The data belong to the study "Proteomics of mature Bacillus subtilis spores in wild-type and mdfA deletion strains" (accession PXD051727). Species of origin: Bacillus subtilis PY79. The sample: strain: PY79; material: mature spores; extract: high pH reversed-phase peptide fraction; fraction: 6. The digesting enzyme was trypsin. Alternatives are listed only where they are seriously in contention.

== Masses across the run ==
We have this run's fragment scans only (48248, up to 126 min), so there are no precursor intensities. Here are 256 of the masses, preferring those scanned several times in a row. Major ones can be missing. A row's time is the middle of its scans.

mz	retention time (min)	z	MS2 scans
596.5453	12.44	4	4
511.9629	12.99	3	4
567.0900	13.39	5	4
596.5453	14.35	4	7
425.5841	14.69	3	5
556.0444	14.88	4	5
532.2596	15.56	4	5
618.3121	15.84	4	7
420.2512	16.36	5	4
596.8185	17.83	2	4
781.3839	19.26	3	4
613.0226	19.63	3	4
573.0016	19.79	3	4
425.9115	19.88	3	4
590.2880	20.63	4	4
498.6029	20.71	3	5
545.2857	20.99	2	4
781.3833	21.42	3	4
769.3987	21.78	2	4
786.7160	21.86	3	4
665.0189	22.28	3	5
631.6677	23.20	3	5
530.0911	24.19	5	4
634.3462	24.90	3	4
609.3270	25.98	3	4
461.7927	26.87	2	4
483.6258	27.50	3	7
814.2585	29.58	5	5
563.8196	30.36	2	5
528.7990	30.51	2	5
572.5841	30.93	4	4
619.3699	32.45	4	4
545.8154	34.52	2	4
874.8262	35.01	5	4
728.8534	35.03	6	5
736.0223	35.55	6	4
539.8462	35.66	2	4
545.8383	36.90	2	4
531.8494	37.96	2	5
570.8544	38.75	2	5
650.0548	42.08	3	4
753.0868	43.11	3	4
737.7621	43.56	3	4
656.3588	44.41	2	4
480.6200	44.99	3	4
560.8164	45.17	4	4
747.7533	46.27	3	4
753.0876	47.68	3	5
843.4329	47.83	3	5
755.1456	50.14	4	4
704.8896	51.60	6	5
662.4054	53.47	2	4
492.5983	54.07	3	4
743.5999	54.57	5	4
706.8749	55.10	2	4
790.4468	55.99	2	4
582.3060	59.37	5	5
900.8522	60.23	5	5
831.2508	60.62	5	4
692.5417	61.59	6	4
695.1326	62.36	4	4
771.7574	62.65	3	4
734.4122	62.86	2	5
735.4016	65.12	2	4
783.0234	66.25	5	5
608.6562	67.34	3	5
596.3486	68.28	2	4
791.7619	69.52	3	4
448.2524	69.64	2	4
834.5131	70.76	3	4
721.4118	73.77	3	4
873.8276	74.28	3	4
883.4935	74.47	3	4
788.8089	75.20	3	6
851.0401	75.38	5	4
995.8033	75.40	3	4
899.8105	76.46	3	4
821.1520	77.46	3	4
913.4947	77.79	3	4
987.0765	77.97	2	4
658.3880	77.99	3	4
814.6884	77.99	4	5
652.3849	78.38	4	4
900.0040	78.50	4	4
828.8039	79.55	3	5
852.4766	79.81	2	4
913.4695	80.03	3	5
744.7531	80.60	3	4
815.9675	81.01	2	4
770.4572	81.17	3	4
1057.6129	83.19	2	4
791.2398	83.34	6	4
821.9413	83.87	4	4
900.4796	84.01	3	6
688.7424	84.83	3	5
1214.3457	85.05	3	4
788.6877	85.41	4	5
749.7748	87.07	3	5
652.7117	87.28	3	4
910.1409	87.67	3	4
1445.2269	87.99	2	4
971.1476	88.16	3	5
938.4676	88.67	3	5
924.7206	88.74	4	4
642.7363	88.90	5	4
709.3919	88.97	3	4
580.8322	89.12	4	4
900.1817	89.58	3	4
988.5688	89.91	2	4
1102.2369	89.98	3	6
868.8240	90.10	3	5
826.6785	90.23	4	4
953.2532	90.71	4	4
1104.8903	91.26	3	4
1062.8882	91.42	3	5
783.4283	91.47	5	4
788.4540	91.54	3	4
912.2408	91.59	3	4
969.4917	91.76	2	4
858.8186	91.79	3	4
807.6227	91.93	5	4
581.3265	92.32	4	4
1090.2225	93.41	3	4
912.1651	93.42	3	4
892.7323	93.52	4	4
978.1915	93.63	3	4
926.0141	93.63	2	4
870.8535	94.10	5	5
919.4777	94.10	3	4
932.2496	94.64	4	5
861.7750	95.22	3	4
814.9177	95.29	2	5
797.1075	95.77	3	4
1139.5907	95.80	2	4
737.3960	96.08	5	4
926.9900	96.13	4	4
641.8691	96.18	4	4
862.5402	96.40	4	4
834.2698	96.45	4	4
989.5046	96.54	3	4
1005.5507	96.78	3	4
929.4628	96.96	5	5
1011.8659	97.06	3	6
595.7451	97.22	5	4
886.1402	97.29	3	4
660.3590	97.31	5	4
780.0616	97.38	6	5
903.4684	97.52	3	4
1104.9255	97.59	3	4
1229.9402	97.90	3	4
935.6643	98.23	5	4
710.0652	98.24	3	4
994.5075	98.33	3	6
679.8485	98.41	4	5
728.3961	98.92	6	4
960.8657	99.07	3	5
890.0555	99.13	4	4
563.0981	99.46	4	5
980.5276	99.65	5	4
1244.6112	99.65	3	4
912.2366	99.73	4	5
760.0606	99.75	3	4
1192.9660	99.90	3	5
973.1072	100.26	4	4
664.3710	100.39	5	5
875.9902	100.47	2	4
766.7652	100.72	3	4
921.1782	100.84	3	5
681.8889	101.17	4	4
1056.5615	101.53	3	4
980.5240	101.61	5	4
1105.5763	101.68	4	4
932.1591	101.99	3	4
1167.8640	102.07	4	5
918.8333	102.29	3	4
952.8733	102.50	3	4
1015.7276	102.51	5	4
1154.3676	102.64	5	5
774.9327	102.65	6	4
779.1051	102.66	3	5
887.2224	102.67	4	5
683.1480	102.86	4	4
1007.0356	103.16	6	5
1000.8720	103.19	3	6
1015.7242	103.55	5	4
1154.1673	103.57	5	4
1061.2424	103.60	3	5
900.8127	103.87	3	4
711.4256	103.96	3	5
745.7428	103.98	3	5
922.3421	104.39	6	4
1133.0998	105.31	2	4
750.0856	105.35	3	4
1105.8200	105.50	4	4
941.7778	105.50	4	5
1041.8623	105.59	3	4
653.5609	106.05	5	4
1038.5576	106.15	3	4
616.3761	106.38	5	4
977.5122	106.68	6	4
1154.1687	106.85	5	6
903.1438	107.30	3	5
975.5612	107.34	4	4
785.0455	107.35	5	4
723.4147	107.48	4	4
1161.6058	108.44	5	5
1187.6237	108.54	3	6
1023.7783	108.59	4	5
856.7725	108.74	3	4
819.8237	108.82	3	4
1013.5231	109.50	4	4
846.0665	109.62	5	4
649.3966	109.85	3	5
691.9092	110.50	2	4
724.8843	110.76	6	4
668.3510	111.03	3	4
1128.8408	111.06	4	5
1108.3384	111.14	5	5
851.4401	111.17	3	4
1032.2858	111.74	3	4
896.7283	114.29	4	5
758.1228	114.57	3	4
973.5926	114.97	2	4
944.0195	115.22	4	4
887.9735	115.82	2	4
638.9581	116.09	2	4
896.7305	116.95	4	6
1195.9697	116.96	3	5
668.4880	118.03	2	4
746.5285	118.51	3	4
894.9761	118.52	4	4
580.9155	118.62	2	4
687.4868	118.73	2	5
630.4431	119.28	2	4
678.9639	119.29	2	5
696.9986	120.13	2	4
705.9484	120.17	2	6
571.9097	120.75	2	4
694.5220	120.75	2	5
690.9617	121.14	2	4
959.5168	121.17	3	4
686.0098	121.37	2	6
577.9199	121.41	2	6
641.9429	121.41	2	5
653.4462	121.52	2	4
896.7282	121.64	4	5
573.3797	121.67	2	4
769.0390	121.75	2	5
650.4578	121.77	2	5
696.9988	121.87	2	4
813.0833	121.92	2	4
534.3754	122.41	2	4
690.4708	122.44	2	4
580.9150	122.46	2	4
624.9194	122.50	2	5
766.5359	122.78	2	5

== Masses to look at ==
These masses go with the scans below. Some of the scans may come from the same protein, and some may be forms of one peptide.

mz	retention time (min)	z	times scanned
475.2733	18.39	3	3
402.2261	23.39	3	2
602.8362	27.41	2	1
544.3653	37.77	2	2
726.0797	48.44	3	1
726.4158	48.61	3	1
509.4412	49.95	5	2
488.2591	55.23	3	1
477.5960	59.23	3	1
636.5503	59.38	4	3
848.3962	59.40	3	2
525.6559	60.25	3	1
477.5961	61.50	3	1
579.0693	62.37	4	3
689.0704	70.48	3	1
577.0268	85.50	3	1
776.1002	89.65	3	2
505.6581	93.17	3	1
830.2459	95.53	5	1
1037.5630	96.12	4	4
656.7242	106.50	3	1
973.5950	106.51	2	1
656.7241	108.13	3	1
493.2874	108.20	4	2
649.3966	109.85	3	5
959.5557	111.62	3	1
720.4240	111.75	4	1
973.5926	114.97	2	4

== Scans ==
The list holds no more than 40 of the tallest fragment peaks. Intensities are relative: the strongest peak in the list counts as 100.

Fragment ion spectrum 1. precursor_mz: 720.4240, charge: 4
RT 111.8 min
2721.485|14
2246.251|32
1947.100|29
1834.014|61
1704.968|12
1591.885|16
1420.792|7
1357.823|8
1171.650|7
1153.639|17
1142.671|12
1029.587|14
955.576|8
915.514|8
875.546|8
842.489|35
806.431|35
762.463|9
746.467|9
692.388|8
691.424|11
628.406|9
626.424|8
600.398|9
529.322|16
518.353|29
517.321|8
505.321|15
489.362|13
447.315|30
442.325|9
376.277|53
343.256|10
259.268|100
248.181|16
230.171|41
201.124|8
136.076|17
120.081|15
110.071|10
Suggested sequence: (tmt)-LADYNIGEEK(tmt)LELIADIAAK(tmt) isolated at M+2, probability 0.99
From: Probable NADH-dependent butanol dehydrogenase 2 (yugK, O05240)
Ions assigned:
- Y immonium, 136.076
- cleaved tag, 230.171
- b(1), 343.256
- y(1), 376.277
- y(2), 447.315
- y(3), 518.353
- b(3), 529.322
- int(EK(tmt)L), 600.398
- b(4), 692.388
- y(5), 746.467
- b(5), 806.431
- b(17)-NH3++, 1171.650
- b(10), 1591.885
- b(11), 1704.968
- b(12), 1834.014
- b(13), 1947.100
- b(16), 2246.251

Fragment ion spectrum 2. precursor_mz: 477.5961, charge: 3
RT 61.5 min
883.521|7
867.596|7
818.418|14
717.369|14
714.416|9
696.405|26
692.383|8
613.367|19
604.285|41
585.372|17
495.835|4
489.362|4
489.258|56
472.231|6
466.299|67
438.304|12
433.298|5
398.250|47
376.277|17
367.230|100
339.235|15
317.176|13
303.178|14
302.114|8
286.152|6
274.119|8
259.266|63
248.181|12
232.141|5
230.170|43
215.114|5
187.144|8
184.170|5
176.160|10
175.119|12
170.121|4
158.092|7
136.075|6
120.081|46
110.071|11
Suggested sequence: (tmt)-HVFTIDWAGR, probability 0.99
From: Polyribonucleotide nucleotidyltransferase (pnp, P50849)
Ions assigned:
- H immonium, 110.071
- F immonium, 120.081
- y(1)-NH3, 158.092
- y(1), 175.119
- y(2)-NH3, 215.114
- cleaved tag, 230.170
- y(2), 232.141
- int(DW-CO), 274.119
- y(3)-NH3, 286.152
- int(DW), 302.114
- y(3), 303.178
- a(1), 339.235
- b(1), 367.230
- a(2), 438.304
- b(2), 466.299
- y(4)-NH3, 472.231
- y(4), 489.258
- a(3), 585.372
- y(5), 604.285
- b(3), 613.367
- b(4)-H2O, 696.405
- b(4), 714.416
- y(6), 717.369
- y(7), 818.418

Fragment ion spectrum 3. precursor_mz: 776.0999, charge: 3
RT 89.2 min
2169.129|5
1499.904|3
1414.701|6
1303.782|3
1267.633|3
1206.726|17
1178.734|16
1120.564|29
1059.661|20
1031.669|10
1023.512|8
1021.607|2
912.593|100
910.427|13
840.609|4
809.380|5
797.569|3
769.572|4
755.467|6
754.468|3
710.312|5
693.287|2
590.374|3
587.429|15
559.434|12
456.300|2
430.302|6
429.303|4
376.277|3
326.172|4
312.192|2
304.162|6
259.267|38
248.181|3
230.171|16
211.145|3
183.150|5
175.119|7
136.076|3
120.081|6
Suggested sequence: (tmt)-K(tmt)PLDFFPLTVNYEER, probability 0.99
From: Polyribonucleotide nucleotidyltransferase (pnp, P50849)
Ions assigned:
- F immonium, 120.081
- Y immonium, 136.076
- y(1), 175.119
- int(PL-CO), 183.150
- int(PL), 211.145
- cleaved tag, 230.171
- y(2), 304.162
- int(PLT), 312.192
- int(PLD), 326.172
- a(1), 559.434
- b(1), 587.429
- y(5)-NH3, 693.287
- y(5), 710.312
- a(3), 769.572
- b(3), 797.569
- y(6), 809.380
- y(7), 910.427
- b(4), 912.593
- y(8), 1023.512
- a(5), 1031.669
- b(5), 1059.661
- y(9), 1120.564
- a(6), 1178.734
- b(6), 1206.726
- y(10), 1267.633
- b(7), 1303.782
- y(11), 1414.701
- b(9)-H2O, 1499.904

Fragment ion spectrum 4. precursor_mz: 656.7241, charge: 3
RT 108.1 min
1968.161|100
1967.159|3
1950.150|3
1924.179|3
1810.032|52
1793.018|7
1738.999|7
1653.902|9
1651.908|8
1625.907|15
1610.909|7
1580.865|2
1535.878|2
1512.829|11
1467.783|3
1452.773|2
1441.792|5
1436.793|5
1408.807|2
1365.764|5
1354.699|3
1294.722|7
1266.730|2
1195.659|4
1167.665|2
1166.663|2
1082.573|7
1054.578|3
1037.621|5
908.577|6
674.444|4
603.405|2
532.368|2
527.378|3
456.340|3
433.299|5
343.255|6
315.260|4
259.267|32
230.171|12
Suggested sequence: (tmt)-LIAFQEEIVAAVGK(tmt), carrying a sodium ion in place of a proton (+21.982 Da) at an undetermined site, probability 0.90
From: Polyribonucleotide nucleotidyltransferase (pnp, P50849)
Ions assigned:
- cleaved tag, 230.171
- a(1), 315.260
- b(1), 343.255
- y(2), 433.299
- b(2), 456.340
- b(3), 527.378
- y(3), 532.368
- y(4), 603.405
- b(4), 674.444
- y(8), 1037.621
- a(7), 1054.578
- b(7), 1082.573
- y(9), 1166.663
- a(8), 1167.665
- b(8), 1195.659
- a(9), 1266.730
- b(9), 1294.722
- b(10), 1365.764
- a(11), 1408.807
- b(11), 1436.793
- y(11), 1441.792
- y(12), 1512.829
- b(12), 1535.878
- y(13), 1625.907
- parent, 1968.161

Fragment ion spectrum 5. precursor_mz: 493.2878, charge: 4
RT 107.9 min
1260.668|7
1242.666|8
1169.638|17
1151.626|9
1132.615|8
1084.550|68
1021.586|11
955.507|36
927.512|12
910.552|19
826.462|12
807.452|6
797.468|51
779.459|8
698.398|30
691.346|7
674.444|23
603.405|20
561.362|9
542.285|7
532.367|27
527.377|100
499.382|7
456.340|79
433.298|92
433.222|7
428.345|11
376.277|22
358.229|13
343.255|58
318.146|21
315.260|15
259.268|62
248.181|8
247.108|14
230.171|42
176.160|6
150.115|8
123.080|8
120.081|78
Suggested sequence: unknown

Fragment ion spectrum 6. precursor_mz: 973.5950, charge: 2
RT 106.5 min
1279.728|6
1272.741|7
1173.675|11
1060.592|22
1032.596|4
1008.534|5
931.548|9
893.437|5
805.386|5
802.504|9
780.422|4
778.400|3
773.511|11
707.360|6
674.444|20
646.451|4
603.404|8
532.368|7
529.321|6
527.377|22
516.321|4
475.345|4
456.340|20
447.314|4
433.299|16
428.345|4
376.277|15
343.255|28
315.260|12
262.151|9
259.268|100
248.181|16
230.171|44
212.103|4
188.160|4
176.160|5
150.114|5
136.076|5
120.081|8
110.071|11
Against scan 4, this peptide measures about 21.98 Da lighter. Recurring here: scan 4's b(1), b(2), b(3), b(4), y(2), y(3) and y(4). Moved by the same mass: scan 4's b(7) to 1060.592, b(8) to 1173.675, b(9) to 1272.741.
Suggested sequence: (tmt)-LIAFQEEIVAAVGK(tmt), probability 0.90
From: Polyribonucleotide nucleotidyltransferase (pnp, P50849)
Ions assigned:
- F immonium, 120.081
- cleaved tag, 230.171
- a(1), 315.260
- b(1), 343.255
- y(1), 376.277
- a(2), 428.345
- y(2), 433.299
- b(2), 456.340
- b(3), 527.377
- y(3), 532.368
- y(4), 603.404
- a(4), 646.451
- b(4), 674.444
- y(6), 773.511
- b(5), 802.504
- b(6), 931.548
- a(7), 1032.596
- b(7), 1060.592
- b(8), 1173.675
- b(9), 1272.741

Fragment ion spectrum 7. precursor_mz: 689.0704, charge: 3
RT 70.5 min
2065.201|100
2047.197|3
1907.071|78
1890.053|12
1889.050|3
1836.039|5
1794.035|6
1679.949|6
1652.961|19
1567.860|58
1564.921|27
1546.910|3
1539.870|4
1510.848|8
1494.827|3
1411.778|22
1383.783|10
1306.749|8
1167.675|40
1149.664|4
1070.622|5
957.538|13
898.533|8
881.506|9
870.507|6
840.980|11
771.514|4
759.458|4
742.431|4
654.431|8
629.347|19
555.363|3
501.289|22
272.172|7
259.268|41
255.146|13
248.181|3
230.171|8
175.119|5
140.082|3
Suggested sequence: (tmt)-GVDQIRPLSSEVGLLPR, probability 0.99
From: Polyribonucleotide nucleotidyltransferase (pnp, P50849)
Ions assigned:
- y(1), 175.119
- cleaved tag, 230.171
- y(2)-NH3, 255.146
- y(2), 272.172
- b(3), 501.289
- y(5), 555.363
- b(4), 629.347
- y(6), 654.431
- b(5), 742.431
- b(14)++, 840.980
- y(8), 870.507
- b(6)-NH3, 881.506
- b(6), 898.533
- y(9), 957.538
- y(10), 1070.622
- y(11)-H2O, 1149.664
- y(11), 1167.675
- y(12)-NH3, 1306.749
- a(11), 1383.783
- b(11), 1411.778
- b(12), 1510.848
- a(13), 1539.870
- y(14)-H2O, 1546.910
- y(14), 1564.921
- b(13), 1567.860
- y(15), 1679.949
- b(15), 1794.035
- parent, 2065.201

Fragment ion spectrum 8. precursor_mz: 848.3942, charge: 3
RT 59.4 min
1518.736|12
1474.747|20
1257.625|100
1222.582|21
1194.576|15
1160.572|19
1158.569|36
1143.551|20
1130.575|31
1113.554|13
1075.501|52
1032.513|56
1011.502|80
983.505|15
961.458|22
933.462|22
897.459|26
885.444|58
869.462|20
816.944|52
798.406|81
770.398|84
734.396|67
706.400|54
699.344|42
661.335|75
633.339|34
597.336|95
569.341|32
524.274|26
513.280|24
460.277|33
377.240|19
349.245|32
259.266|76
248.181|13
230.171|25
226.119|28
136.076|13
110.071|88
Suggested sequence: (tmt)-FM(ox)HHYNFPQFSVGETGPM(ox)R, probability 0.90
From: Polyribonucleotide nucleotidyltransferase (pnp, P50849)
Ions assigned:
- H immonium, 110.071
- Y immonium, 136.076
- cleaved tag, 230.171
- a(1), 349.245
- b(1), 377.240
- b(2)-CH4SO, 460.277
- y(5)-CH4SO, 513.280
- b(2), 524.274
- b(3)-CH4SO, 597.336
- a(3), 633.339
- b(3), 661.335
- y(7)-CH4SO, 699.344
- b(4)-CH4SO, 734.396
- y(9)-CH4SO, 885.444
- b(5)-CH4SO, 897.459
- a(5), 933.462
- b(5), 961.458
- b(6)-CH4SO, 1011.502
- y(10)-CH4SO, 1032.513
- b(6), 1075.501
- b(7)-CH4SO, 1158.569
- y(11)-CH4SO, 1160.572
- y(12)-CH4SO, 1257.625
- y(14)-CH4SO, 1518.736

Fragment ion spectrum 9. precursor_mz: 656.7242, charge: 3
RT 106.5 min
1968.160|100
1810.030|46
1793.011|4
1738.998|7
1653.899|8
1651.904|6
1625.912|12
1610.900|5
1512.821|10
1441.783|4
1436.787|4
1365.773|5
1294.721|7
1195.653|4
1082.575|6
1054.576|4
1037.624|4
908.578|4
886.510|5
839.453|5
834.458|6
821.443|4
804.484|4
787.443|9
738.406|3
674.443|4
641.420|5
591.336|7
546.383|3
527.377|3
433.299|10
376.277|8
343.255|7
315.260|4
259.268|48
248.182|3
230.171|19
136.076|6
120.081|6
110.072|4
Same precursor as scan 4, but 2 min earlier. Recurring here: that scan's b(9), b(10), b(11), y(2), y(8), y(11), y(12) and y(13).
Suggested sequence: (tmt)-LIAFQEEIVAAVGK(tmt) and a sodium ion in place of a proton (+21.982 Da), position not fixed by the fragments, probability 0.90
From: Polyribonucleotide nucleotidyltransferase (pnp, P50849)
Ions assigned:
- F immonium, 120.081
- cleaved tag, 230.171
- a(1), 315.260
- b(1), 343.255
- y(1), 376.277
- y(2), 433.299
- b(3), 527.377
- b(4), 674.443
- y(8), 1037.624
- a(7), 1054.576
- b(7), 1082.575
- b(8), 1195.653
- b(9), 1294.721
- b(10), 1365.773
- b(11), 1436.787
- y(11), 1441.783
- y(12), 1512.821
- y(13), 1625.912
- parent, 1968.160

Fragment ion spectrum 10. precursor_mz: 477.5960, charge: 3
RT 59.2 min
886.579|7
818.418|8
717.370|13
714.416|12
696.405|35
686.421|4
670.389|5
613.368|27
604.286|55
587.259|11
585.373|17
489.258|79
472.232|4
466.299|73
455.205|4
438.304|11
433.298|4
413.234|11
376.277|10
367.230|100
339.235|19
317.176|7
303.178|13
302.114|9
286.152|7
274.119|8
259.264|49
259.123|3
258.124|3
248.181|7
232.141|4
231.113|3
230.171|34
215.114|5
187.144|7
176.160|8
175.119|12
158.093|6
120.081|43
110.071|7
Same precursor as scan 2, but 2 min earlier. Recurring here: that scan's b(4), y(1), y(2), y(3), y(4), y(5), y(6) and y(7).
Suggested sequence: (tmt)-HVFTIDWAGR, probability 0.99
From: Polyribonucleotide nucleotidyltransferase (pnp, P50849)
Ions assigned:
- H immonium, 110.071
- F immonium, 120.081
- y(1)-NH3, 158.093
- y(1), 175.119
- y(2)-NH3, 215.114
- cleaved tag, 230.171
- y(2), 232.141
- int(WA), 258.124
- int(DW-CO), 274.119
- y(3)-NH3, 286.152
- int(DW), 302.114
- y(3), 303.178
- a(1), 339.235
- b(1), 367.230
- a(2), 438.304
- b(2), 466.299
- y(4)-NH3, 472.232
- y(4), 489.258
- a(3), 585.373
- y(5)-NH3, 587.259
- y(5), 604.286
- b(3), 613.368
- a(4), 686.421
- b(4)-H2O, 696.405
- b(4), 714.416
- y(6), 717.370
- y(7), 818.418

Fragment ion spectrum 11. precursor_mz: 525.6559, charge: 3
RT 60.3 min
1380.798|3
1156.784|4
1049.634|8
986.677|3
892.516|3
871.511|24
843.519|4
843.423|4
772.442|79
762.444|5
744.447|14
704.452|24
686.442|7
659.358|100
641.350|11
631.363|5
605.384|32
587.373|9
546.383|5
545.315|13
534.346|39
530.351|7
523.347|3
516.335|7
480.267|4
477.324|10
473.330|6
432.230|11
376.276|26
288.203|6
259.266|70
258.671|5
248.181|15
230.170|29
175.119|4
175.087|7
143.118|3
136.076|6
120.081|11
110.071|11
Suggested sequence: (tmt)-SDINLVVAGTK(tmt), probability 0.99
From: Polyribonucleotide nucleotidyltransferase (pnp, P50849)
Ions assigned:
- cleaved tag, 230.170
- y(3)-H2O++, 258.671
- y(1), 376.276
- b(2), 432.230
- y(2), 477.324
- y(3)-H2O, 516.335
- y(3), 534.346
- b(3), 545.315
- y(4)-H2O, 587.373
- y(4), 605.384
- a(4), 631.363
- b(4)-H2O, 641.350
- b(4), 659.358
- y(5)-H2O, 686.442
- y(5), 704.452
- a(5), 744.447
- b(5), 772.442
- a(6), 843.519
- b(6), 871.511

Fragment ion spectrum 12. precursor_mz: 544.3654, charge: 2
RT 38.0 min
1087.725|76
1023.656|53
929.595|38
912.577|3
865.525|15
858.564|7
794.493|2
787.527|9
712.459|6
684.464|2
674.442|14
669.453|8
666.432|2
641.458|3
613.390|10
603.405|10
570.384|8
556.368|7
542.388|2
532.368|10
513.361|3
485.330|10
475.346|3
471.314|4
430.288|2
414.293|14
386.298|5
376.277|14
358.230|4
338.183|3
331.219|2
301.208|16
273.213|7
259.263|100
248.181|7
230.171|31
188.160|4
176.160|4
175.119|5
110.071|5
Suggested sequence: (tmt)-AIAAGVK(tmt), probability 0.50; or (tmt)-ALAAGVK(tmt), probability 0.50
The I/L forms fit the peaks equally well.
From: Probable NADH-dependent butanol dehydrogenase 2 (yugK, O05240) (or a close relative)
Ions assigned, assuming the first:
- cleaved tag, 230.171
- a(1), 273.213
- b(1), 301.208
- y(1), 376.277
- a(2), 386.298
- b(2), 414.293
- y(2), 475.346
- b(3), 485.330
- y(3), 532.368
- b(4), 556.368
- y(4), 603.405
- b(5), 613.390
- y(5), 674.442
- a(6), 684.464
- b(6), 712.459
- y(6), 787.527
- parent, 1087.725

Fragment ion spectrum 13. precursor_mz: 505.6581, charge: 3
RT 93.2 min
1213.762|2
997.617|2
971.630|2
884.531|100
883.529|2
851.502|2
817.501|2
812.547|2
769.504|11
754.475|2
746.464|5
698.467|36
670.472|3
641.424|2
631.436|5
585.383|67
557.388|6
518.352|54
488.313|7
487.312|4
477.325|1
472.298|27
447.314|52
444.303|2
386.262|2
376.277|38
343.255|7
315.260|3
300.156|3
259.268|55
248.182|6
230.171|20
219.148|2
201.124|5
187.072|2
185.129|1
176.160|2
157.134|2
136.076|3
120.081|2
Suggested sequence: (tmt)-LELIADIAAK(tmt), probability 0.99
From: Probable NADH-dependent butanol dehydrogenase 2 (yugK, O05240)
Ions assigned:
- int(IA-CO), 157.134
- int(IA), 185.129
- int(AD), 187.072
- cleaved tag, 230.171
- int(IAD), 300.156
- a(1), 315.260
- b(1), 343.255
- y(1), 376.277
- a(2), 444.303
- y(2), 447.314
- b(2), 472.298
- y(3), 518.352
- a(3), 557.388
- b(3), 585.383
- y(4), 631.436
- a(4), 670.472
- b(4), 698.467
- y(5), 746.464
- b(5), 769.504
- y(6), 817.501
- b(6), 884.531
- b(7), 997.617

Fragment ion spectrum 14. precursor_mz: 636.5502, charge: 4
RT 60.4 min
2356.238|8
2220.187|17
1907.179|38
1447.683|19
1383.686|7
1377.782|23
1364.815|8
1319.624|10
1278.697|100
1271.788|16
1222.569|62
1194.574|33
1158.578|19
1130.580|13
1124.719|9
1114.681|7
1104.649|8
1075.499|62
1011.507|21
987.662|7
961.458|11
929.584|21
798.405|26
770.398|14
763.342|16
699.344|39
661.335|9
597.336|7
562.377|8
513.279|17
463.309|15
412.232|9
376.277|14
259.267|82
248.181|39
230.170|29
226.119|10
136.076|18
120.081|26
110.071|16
The same neutral mass as scan 8, in a different charge state. Shared peaks include scan 8's b(3), b(5) and b(6).
Suggested sequence: (tmt)-FM(ox)HHYNFPQFSVGETGPM(ox)R, probability 0.90
From: Polyribonucleotide nucleotidyltransferase (pnp, P50849)
Ions assigned:
- H immonium, 110.071
- F immonium, 120.081
- Y immonium, 136.076
- cleaved tag, 230.170
- y(4)-CH4SO, 412.232
- y(5)-CH4SO, 513.279
- b(3)-CH4SO, 597.336
- b(3), 661.335
- y(7)-CH4SO, 699.344
- y(7), 763.342
- b(5), 961.458
- b(6)-CH4SO, 1011.507
- b(6), 1075.499
- b(7)-CH4SO, 1158.578
- a(7), 1194.574
- b(7), 1222.569
- b(8), 1319.624
- b(9)-CH4SO, 1383.686
- b(9), 1447.683

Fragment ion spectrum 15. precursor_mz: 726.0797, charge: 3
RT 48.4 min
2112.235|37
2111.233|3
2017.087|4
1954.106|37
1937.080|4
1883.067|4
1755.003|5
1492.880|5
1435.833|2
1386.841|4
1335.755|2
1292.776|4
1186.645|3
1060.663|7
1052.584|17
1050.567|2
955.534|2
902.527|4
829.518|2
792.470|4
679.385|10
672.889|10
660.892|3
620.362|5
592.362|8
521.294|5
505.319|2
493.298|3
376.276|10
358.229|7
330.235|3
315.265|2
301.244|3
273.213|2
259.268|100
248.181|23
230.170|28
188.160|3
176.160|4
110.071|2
Suggested sequence: (tmt)-QYVM(ox)K(tmt)PYISSEK(tmt), probability 0.99
From: Uncharacterized protein YtzB (ytzB, O32065)
Ions assigned:
- cleaved tag, 230.170
- a(1), 330.235
- b(1), 358.229
- y(1), 376.276
- a(2), 493.298
- y(2), 505.319
- b(2), 521.294
- a(3), 592.362
- b(3), 620.362
- y(4), 679.385
- y(5), 792.470
- y(6), 955.534
- y(7), 1052.584
- b(5)-CH4SO, 1060.663
- y(9)-CH4SO, 1492.880
- y(11)-CH4SO, 1755.003

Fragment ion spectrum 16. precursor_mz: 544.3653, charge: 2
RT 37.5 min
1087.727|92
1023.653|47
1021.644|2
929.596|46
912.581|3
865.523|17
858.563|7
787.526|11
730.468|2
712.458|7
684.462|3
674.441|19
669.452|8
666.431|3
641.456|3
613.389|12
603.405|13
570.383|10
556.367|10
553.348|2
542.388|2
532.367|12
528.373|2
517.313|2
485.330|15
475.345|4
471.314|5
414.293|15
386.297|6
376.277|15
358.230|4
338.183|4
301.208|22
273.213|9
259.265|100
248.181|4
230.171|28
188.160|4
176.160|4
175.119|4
Suggested sequence: (tmt)-AIAAGVK(tmt), probability 0.50; or (tmt)-ALAAGVK(tmt), probability 0.50
The I/L forms fit the peaks equally well.
From: Probable NADH-dependent butanol dehydrogenase 2 (yugK, O05240) (or a close relative)
Ions assigned, assuming the first:
- cleaved tag, 230.171
- a(1), 273.213
- b(1), 301.208
- y(1), 376.277
- a(2), 386.297
- b(2), 414.293
- y(2), 475.345
- b(3), 485.330
- a(4), 528.373
- y(3), 532.367
- b(4), 556.367
- y(4), 603.405
- b(5), 613.389
- y(5), 674.441
- a(6), 684.462
- b(6), 712.458
- y(6), 787.526
- parent, 1087.727

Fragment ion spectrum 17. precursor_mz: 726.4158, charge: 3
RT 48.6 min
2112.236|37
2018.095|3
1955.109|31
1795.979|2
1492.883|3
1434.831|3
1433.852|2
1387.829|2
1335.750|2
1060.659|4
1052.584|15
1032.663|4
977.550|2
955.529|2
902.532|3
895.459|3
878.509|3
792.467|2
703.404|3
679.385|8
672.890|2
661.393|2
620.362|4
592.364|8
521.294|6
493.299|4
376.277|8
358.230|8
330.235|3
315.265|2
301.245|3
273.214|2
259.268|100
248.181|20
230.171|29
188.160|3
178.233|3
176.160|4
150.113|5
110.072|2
Suggested sequence: (tmt)-QYVM(ox)K(tmt)PYISSEK(tmt) isolated at M+1, probability 0.99
From: Uncharacterized protein YtzB (ytzB, O32065)
Ions assigned:
- cleaved tag, 230.171
- a(1), 330.235
- b(1), 358.230
- y(1), 376.277
- a(2), 493.299
- b(2), 521.294
- a(3), 592.364
- b(3), 620.362
- y(4), 679.385
- b(4)-CH4SO, 703.404
- y(5), 792.467
- y(6), 955.529
- y(7), 1052.584
- b(5)-CH4SO, 1060.659
- b(8)-CH4SO, 1433.852
- y(9)-CH4SO, 1492.883

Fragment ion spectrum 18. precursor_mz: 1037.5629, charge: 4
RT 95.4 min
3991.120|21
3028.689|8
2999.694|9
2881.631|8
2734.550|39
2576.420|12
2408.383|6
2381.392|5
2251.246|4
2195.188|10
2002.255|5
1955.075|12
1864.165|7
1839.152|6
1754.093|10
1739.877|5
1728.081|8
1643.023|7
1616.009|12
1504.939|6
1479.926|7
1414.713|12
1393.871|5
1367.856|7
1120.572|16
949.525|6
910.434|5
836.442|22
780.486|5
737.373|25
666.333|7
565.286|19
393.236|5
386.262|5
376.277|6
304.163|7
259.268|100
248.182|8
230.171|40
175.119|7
Compared with scan 3, the neutral mass is about 1820.94 Da heavier. The peaks in common include that scan's y(1), y(2), y(7), y(9) and y(11). Moved by the same mass: that scan's b(1) to 2408.383 (b(17) here).
Suggested sequence: (tmt)-YGDTAVLSTATASK(tmt)EPK(tmt)PLDFFPLTVNYEER, probability 0.90
From: Polyribonucleotide nucleotidyltransferase (pnp, P50849)
Ions assigned:
- y(1), 175.119
- cleaved tag, 230.171
- y(2), 304.163
- b(1), 393.236
- b(3), 565.286
- b(4), 666.333
- b(5), 737.373
- int(PK(tmt)PLD), 780.486
- b(6), 836.442
- y(7), 910.434
- b(7), 949.525
- y(9), 1120.572
- y(11), 1414.713
- y(14), 1739.877
- b(17), 2408.383

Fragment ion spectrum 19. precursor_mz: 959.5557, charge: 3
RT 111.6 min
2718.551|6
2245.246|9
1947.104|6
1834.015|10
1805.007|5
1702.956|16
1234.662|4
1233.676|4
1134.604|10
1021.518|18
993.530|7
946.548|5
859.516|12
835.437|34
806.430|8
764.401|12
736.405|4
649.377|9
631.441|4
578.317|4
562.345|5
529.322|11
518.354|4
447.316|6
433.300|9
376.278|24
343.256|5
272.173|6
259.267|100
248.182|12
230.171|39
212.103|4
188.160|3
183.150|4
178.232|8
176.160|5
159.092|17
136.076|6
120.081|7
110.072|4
Against scan 13, this peptide measures about 1361.69 Da heavier. Recurring here: that scan's b(1), y(1), y(2), y(3) and y(4). Shifted by that mass: that scan's b(2) to 1834.015 (b(12) here), b(3) to 1947.104 (b(13) here).
Suggested sequence: (tmt)-LADYNIGEEK(tmt)LELIADIAAK(tmt), probability 0.90
From: Probable NADH-dependent butanol dehydrogenase 2 (yugK, O05240)
Ions assigned:
- Y immonium, 136.076
- cleaved tag, 230.171
- b(1), 343.256
- y(1), 376.278
- y(2), 447.316
- y(3), 518.354
- b(3), 529.322
- y(4), 631.441
- b(5), 806.430
- b(12), 1834.015
- b(13), 1947.104

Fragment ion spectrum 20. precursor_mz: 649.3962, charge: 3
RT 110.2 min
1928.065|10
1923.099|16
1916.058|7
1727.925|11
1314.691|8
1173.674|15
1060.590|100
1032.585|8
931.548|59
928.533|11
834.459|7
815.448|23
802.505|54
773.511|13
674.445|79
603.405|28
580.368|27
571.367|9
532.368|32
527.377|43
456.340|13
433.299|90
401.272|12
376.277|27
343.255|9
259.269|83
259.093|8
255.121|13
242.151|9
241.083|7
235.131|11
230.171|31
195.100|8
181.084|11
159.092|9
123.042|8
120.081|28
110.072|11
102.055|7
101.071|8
The same neutral mass as scan 6, at another charge, but 4 min later. Recurring here: that scan's b(6), b(7), b(8), y(1), y(2), y(3), y(4) and y(6).
Suggested sequence: (tmt)-LIAFQEEIVAAVGK(tmt), probability 0.99
From: Polyribonucleotide nucleotidyltransferase (pnp, P50849)
Ions assigned:
- Q immonium, 101.071
- E immonium, 102.055
- F immonium, 120.081
- cleaved tag, 230.171
- int(EE-H2O), 241.083
- int(VAA), 242.151
- int(EE), 259.093
- b(1), 343.255
- y(1), 376.277
- y(2), 433.299
- b(2), 456.340
- b(3), 527.377
- y(3), 532.368
- y(4), 603.405
- b(4), 674.445
- y(6), 773.511
- b(5), 802.505
- b(6), 931.548
- b(7), 1060.590
- b(8), 1173.674

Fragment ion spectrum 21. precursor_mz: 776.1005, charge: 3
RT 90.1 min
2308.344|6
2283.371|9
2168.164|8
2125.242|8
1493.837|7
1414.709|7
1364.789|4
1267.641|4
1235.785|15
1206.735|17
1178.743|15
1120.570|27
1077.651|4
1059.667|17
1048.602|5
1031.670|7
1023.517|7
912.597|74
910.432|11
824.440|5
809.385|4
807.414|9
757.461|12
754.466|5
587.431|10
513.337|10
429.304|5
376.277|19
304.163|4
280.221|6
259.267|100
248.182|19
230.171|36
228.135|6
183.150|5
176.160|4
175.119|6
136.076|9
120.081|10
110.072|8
The same precursor as scan 3. Shared peaks include scan 3's y(1), y(2), y(6), y(7), y(8), y(9), y(10) and y(11).
Suggested sequence: (tmt)-K(tmt)PLDFFPLTVNYEER, probability 0.99
From: Polyribonucleotide nucleotidyltransferase (pnp, P50849)
Ions assigned:
- F immonium, 120.081
- Y immonium, 136.076
- y(1), 175.119
- cleaved tag, 230.171
- y(2), 304.163
- b(1), 587.431
- y(6), 809.385
- y(7), 910.432
- b(4), 912.597
- y(8), 1023.517
- a(5), 1031.670
- b(5), 1059.667
- y(9), 1120.570
- a(6), 1178.743
- b(6), 1206.735
- y(10), 1267.641
- y(11), 1414.709

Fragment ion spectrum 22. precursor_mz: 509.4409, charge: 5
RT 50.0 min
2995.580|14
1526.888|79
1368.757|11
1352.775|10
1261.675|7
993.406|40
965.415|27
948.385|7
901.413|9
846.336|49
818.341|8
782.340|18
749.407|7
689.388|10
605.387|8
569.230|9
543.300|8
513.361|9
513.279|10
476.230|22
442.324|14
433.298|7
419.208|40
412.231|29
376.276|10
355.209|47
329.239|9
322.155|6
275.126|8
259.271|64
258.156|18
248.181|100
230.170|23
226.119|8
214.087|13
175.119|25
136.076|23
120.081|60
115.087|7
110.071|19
Suggested sequence: (tmt)-FM(ox)HHYNFPQFSVGETGPM(ox)R, probability 0.60
From: Polyribonucleotide nucleotidyltransferase (pnp, P50849), if the peptide is right
Ions assigned:
- H immonium, 110.071
- F immonium, 120.081
- Y immonium, 136.076
- y(1), 175.119
- cleaved tag, 230.170
- y(2)-CH4SO, 258.156
- y(2), 322.155
- y(3)-CH4SO, 355.209
- y(4)-CH4SO, 412.231
- y(3), 419.208
- y(4), 476.230
- y(5)-CH4SO, 513.279

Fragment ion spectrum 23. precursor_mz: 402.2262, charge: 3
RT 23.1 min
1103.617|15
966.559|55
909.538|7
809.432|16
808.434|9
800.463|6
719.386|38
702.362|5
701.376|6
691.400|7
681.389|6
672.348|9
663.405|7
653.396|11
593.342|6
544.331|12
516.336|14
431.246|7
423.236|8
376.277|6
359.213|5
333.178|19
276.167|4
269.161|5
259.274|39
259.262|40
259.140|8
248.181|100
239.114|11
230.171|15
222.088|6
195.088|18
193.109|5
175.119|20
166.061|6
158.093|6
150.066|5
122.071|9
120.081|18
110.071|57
Suggested sequence: (tmt)-THGSGLFTR, probability 0.99
From: Polyribonucleotide nucleotidyltransferase (pnp, P50849)
Ions assigned:
- H immonium, 110.071
- F immonium, 120.081
- y(1)-NH3, 158.093
- y(1), 175.119
- cleaved tag, 230.171
- y(2)-NH3, 259.140
- y(2), 276.167
- y(3), 423.236
- y(5), 593.342
- y(7)-H2O, 719.386

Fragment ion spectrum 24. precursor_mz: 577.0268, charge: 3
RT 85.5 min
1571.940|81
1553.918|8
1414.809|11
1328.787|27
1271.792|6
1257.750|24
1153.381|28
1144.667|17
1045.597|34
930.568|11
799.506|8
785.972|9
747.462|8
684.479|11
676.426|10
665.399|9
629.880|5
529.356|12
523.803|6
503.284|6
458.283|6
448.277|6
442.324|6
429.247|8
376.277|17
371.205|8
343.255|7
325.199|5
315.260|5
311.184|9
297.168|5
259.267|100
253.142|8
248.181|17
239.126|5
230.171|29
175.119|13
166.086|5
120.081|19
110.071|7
Suggested sequence: (tmt)-LN(deam)K(tmt)DDVLAILR, probability 0.99
From: Probable NADH-dependent butanol dehydrogenase 2 (yugK, O05240)
Ions assigned:
- y(1), 175.119
- cleaved tag, 230.171
- a(1), 315.260
- b(1), 343.255
- b(2), 458.283
- y(6), 684.479
- y(7), 799.506
- b(4), 930.568
- b(5), 1045.597
- b(6), 1144.667
- b(7), 1257.750
- y(9), 1271.792
- b(8), 1328.787

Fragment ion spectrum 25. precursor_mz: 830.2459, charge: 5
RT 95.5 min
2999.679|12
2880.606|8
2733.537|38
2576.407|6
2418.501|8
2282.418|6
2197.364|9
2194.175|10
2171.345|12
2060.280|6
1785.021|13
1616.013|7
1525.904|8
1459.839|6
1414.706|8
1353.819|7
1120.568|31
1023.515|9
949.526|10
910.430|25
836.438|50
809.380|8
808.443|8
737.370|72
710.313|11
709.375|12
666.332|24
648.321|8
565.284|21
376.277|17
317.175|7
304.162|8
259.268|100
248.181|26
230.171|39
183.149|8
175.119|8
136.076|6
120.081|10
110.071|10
The same neutral mass as scan 18, at another charge and at about the same time. The peaks in common include that scan's b(5), b(6), b(7), y(1), y(2), y(7), y(9) and y(11).
Suggested sequence: (tmt)-YGDTAVLSTATASK(tmt)EPK(tmt)PLDFFPLTVNYEER, probability 0.99
From: Polyribonucleotide nucleotidyltransferase (pnp, P50849)
Ions assigned:
- F immonium, 120.081
- Y immonium, 136.076
- y(1), 175.119
- cleaved tag, 230.171
- y(2), 304.162
- b(3), 565.284
- b(4)-H2O, 648.321
- b(4), 666.332
- a(5), 709.375
- y(5), 710.313
- b(5), 737.370
- a(6), 808.443
- y(6), 809.380
- b(6), 836.438
- y(7), 910.430
- b(7), 949.526
- y(8), 1023.515
- y(9), 1120.568
- y(11), 1414.706
- y(16), 2194.175
- b(20), 2733.537
- b(21), 2880.606

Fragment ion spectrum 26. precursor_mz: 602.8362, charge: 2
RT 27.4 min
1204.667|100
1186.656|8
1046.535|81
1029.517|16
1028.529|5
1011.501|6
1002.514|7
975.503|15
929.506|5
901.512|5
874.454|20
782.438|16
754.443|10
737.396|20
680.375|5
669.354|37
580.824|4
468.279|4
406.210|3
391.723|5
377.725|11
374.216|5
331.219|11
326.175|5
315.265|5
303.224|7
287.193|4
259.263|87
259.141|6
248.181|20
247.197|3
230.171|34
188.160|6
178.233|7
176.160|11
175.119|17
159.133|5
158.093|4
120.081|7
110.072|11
Suggested sequence: (tmt)-THGSGLFTR, probability 0.99
From: Polyribonucleotide nucleotidyltransferase (pnp, P50849)
Ions assigned:
- H immonium, 110.072
- F immonium, 120.081
- y(1)-NH3, 158.093
- y(1), 175.119
- cleaved tag, 230.171
- y(2)-NH3, 259.141
- a(1), 303.224
- b(5)-H2O++, 326.175
- b(1), 331.219
- b(6)++, 391.723
- y(3)-NH3, 406.210
- b(2), 468.279
- b(5), 669.354
- y(6), 680.375
- y(7), 737.396
- a(6), 754.443
- b(6), 782.438
- y(8), 874.454
- a(7), 901.512
- b(7), 929.506
- parent, 1204.667

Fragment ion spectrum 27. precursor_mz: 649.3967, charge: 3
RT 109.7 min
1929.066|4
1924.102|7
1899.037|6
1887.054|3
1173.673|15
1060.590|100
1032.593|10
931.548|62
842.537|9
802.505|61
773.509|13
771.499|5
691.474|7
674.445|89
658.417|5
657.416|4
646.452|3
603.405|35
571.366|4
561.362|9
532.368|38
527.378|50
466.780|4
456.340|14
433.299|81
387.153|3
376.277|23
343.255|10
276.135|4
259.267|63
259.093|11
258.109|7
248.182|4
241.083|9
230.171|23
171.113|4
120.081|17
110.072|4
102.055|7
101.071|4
The same precursor as scan 20. The peaks in common include that scan's b(6), b(7), b(8), y(1), y(2), y(3), y(4) and y(6).
Suggested sequence: (tmt)-LIAFQEEIVAAVGK(tmt), probability 0.99
From: Polyribonucleotide nucleotidyltransferase (pnp, P50849)
Ions assigned:
- Q immonium, 101.071
- E immonium, 102.055
- F immonium, 120.081
- int(VA), 171.113
- cleaved tag, 230.171
- int(EE-H2O), 241.083
- int(QE), 258.109
- int(EE), 259.093
- int(FQ), 276.135
- b(1), 343.255
- y(1), 376.277
- int(QEE), 387.153
- y(2), 433.299
- b(2), 456.340
- b(3), 527.378
- y(3), 532.368
- y(4), 603.405
- a(4), 646.452
- y(5)-NH3, 657.416
- b(4), 674.445
- y(6), 773.509
- b(5), 802.505
- b(6), 931.548
- a(7), 1032.593
- b(7), 1060.590
- b(8), 1173.673

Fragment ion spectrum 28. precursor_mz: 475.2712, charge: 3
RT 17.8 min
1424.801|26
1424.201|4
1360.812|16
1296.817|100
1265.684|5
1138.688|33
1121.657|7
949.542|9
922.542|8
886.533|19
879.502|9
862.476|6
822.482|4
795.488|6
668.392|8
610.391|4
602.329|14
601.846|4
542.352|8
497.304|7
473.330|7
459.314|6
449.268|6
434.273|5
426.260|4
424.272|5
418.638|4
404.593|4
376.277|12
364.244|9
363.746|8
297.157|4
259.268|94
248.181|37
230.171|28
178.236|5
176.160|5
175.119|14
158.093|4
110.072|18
Suggested sequence: (tmt)-REIGHGALGER, probability 0.90
From: Polyribonucleotide nucleotidyltransferase (pnp, P50849)
Ions assigned:
- H immonium, 110.072
- y(1)-NH3, 158.093
- y(1), 175.119
- cleaved tag, 230.171
- b(2)-H2O, 497.304
- y(6), 602.329
- b(3)-H2O, 610.391
- b(4)-NH3, 668.392
- b(5), 822.482
- b(6)-NH3, 862.476
- b(6), 879.502

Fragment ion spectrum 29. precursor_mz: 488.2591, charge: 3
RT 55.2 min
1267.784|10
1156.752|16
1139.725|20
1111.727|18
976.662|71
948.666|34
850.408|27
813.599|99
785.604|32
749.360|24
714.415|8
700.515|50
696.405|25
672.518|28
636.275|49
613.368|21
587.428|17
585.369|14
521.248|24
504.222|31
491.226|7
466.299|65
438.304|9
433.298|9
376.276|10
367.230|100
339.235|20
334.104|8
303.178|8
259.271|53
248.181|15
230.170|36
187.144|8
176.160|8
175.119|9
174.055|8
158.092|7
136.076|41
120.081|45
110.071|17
Compared with scan 2, this peptide measures about 31.99 Da heavier. The peaks in common include scan 2's b(1), b(2), b(3), b(4), y(1) and y(3). Shifted by that mass: scan 2's y(4) to 521.248, y(5) to 636.275, y(6) to 749.360, y(7) to 850.408.
Suggested sequence: (tmt)-HVFTIDW(diox)AGR, probability 0.90
From: Polyribonucleotide nucleotidyltransferase (pnp, P50849)
Ions assigned:
- H immonium, 110.071
- F immonium, 120.081
- y(1)-NH3, 158.092
- y(1), 175.119
- cleaved tag, 230.170
- y(3), 303.178
- int(DW(diox)), 334.104
- a(1), 339.235
- b(1), 367.230
- a(2), 438.304
- b(2), 466.299
- y(4)-NH3, 504.222
- y(4), 521.248
- a(3), 585.369
- b(3), 613.368
- y(5), 636.275
- b(4)-H2O, 696.405
- b(4), 714.415
- y(6), 749.360
- y(7), 850.408

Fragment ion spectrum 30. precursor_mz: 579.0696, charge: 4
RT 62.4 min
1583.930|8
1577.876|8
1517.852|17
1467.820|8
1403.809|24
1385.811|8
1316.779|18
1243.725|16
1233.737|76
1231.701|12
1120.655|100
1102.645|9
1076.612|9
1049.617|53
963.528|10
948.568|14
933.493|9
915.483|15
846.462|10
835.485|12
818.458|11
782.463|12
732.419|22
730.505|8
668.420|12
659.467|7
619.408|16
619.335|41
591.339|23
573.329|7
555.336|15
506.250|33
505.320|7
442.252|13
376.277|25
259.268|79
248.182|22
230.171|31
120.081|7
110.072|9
Suggested sequence: (tmt)-M(ox)EILNSM(ox)LATLSESRK(tmt), probability 0.99
From: Polyribonucleotide nucleotidyltransferase (pnp, P50849)
Ions assigned:
- cleaved tag, 230.171
- y(1), 376.277
- b(2)-CH4SO, 442.252
- b(2), 506.250
- b(3)-CH4SO, 555.336
- a(3), 591.339
- b(3), 619.335
- y(3), 619.408
- b(4)-CH4SO, 668.420
- b(4), 732.419
- b(5)-CH4SO, 782.463
- y(5)-NH3, 818.458
- y(5), 835.485
- b(5), 846.462
- b(6)-H2O, 915.483
- b(6), 933.493
- y(6), 948.568
- y(7), 1049.617
- y(8)-H2O, 1102.645
- y(8), 1120.655
- y(9), 1233.737
- y(10)-CH4SO, 1316.779
- y(11)-CH4SO, 1403.809
- y(11), 1467.820
- y(12)-CH4SO, 1517.852

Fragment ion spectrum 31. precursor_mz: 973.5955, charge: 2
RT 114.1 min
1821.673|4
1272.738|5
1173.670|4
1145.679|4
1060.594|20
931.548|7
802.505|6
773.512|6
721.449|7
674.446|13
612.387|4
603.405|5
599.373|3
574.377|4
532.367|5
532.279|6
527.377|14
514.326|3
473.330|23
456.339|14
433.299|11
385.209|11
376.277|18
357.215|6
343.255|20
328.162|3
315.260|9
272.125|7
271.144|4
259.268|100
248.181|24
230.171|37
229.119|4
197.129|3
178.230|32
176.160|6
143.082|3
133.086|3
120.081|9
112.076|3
Same precursor as scan 6, but 8 min later. Shared peaks include that scan's b(7), b(8), b(9), y(1), y(2), y(3), y(4) and y(6).
Suggested sequence: (tmt)-LIAFQEEIVAAVGK(tmt), probability 0.90
From: Polyribonucleotide nucleotidyltransferase (pnp, P50849)
Ions assigned:
- F immonium, 120.081
- cleaved tag, 230.171
- a(1), 315.260
- b(1), 343.255
- y(1), 376.277
- y(2), 433.299
- b(2), 456.339
- b(3), 527.377
- y(3), 532.367
- y(4), 603.405
- b(4), 674.446
- y(6), 773.512
- b(5), 802.505
- b(6), 931.548
- b(7), 1060.594
- a(8), 1145.679
- b(8), 1173.670
- b(9), 1272.738

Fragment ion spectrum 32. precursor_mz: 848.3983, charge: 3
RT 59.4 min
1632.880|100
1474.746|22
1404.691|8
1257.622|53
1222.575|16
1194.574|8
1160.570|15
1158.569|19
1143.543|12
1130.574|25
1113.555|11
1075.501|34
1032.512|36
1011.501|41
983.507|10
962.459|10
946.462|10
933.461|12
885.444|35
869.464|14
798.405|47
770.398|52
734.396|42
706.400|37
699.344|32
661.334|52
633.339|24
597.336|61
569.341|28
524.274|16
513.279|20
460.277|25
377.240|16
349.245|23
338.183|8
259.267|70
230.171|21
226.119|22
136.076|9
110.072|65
The same neutral mass as scan 14, in a different charge state. The peaks in common include that scan's b(3), b(6) and b(7).
Suggested sequence: (tmt)-FM(ox)HHYNFPQFSVGETGPM(ox)R, probability 0.90
From: Polyribonucleotide nucleotidyltransferase (pnp, P50849)
Ions assigned:
- H immonium, 110.072
- Y immonium, 136.076
- cleaved tag, 230.171
- a(1), 349.245
- b(1), 377.240
- b(2)-CH4SO, 460.277
- y(5)-CH4SO, 513.279
- b(2), 524.274
- b(3)-CH4SO, 597.336
- a(3), 633.339
- b(3), 661.334
- y(7)-CH4SO, 699.344
- b(4)-CH4SO, 734.396
- a(4), 770.398
- b(4), 798.405
- y(9)-CH4SO, 885.444
- b(6)-CH4SO, 1011.501
- y(10)-CH4SO, 1032.512
- b(6), 1075.501
- b(7)-CH4SO, 1158.569
- y(11)-CH4SO, 1160.570
- a(7), 1194.574
- b(7), 1222.575
- y(12)-CH4SO, 1257.622
- y(13)-CH4SO, 1404.691

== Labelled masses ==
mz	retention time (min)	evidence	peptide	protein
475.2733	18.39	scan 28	(tmt)-REIGHGALGER	pnp
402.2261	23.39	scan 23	(tmt)-THGSGLFTR	pnp
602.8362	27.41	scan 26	(tmt)-THGSGLFTR	pnp
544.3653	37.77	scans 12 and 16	(tmt)-AIAAGVK(tmt) (I or L uncertain)	yugK (or a close relative)
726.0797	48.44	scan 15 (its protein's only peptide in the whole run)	(tmt)-QYVM(ox)K(tmt)PYISSEK(tmt)	ytzB (rests on one peptide)
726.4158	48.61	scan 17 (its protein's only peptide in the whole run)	(tmt)-QYVM(ox)K(tmt)PYISSEK(tmt) isolated at M+1	ytzB (rests on one peptide)
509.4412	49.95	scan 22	(tmt)-FM(ox)HHYNFPQFSVGETGPM(ox)R (uncertain)	pnp, if the peptide is right
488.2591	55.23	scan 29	(tmt)-HVFTIDW(diox)AGR	pnp
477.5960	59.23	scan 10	(tmt)-HVFTIDWAGR	pnp
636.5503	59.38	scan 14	(tmt)-FM(ox)HHYNFPQFSVGETGPM(ox)R	pnp
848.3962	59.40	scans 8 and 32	(tmt)-FM(ox)HHYNFPQFSVGETGPM(ox)R	pnp
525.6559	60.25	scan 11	(tmt)-SDINLVVAGTK(tmt)	pnp
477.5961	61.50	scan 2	(tmt)-HVFTIDWAGR	pnp
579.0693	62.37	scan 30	(tmt)-M(ox)EILNSM(ox)LATLSESRK(tmt)	pnp
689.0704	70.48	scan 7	(tmt)-GVDQIRPLSSEVGLLPR	pnp
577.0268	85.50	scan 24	(tmt)-LN(deam)K(tmt)DDVLAILR	yugK
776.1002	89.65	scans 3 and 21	(tmt)-K(tmt)PLDFFPLTVNYEER	pnp
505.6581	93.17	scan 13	(tmt)-LELIADIAAK(tmt)	yugK
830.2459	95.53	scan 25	(tmt)-YGDTAVLSTATASK(tmt)EPK(tmt)PLDFFPLTVNYEER	pnp
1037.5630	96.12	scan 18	(tmt)-YGDTAVLSTATASK(tmt)EPK(tmt)PLDFFPLTVNYEER	pnp
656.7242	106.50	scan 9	(tmt)-LIAFQEEIVAAVGK(tmt), carrying a sodium ion in place of a proton (+21.982 Da) at an undetermined site	pnp
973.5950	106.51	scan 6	(tmt)-LIAFQEEIVAAVGK(tmt)	pnp
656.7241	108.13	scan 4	(tmt)-LIAFQEEIVAAVGK(tmt) with a sodium ion in place of a proton (+21.982 Da) (unlocalised)	pnp
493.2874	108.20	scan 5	unlabelled	-
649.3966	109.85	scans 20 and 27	(tmt)-LIAFQEEIVAAVGK(tmt)	pnp
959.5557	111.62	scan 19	(tmt)-LADYNIGEEK(tmt)LELIADIAAK(tmt)	yugK
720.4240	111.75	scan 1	(tmt)-LADYNIGEEK(tmt)LELIADIAAK(tmt) isolated at M+2	yugK
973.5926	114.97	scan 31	(tmt)-LIAFQEEIVAAVGK(tmt)	pnp

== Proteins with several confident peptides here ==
- Scans 1, 12, 13, 16, 19 and 24: 4 peptides of Probable NADH-dependent butanol dehydrogenase 2 (yugK, O05240). These scans cover residues 106-112, 345-364 and 377-387 of its 390 residues. 1 of the peptides could also come from a close relative.
- Scans 2, 3, 4, 6, 7, 8, 9, 10, 11, 14, 18, 20, 21, 23, 25, 26, 27, 28, 29, 30, 31 and 32: 10 peptides of Polyribonucleotide nucleotidyltransferase (pnp, P50849). These scans cover residues 6-15, 36-66, 173-183, 215-228, 321-346, 377-395, 400-410 and 532-547 of its 705 residues. Scan 22 may belong here too.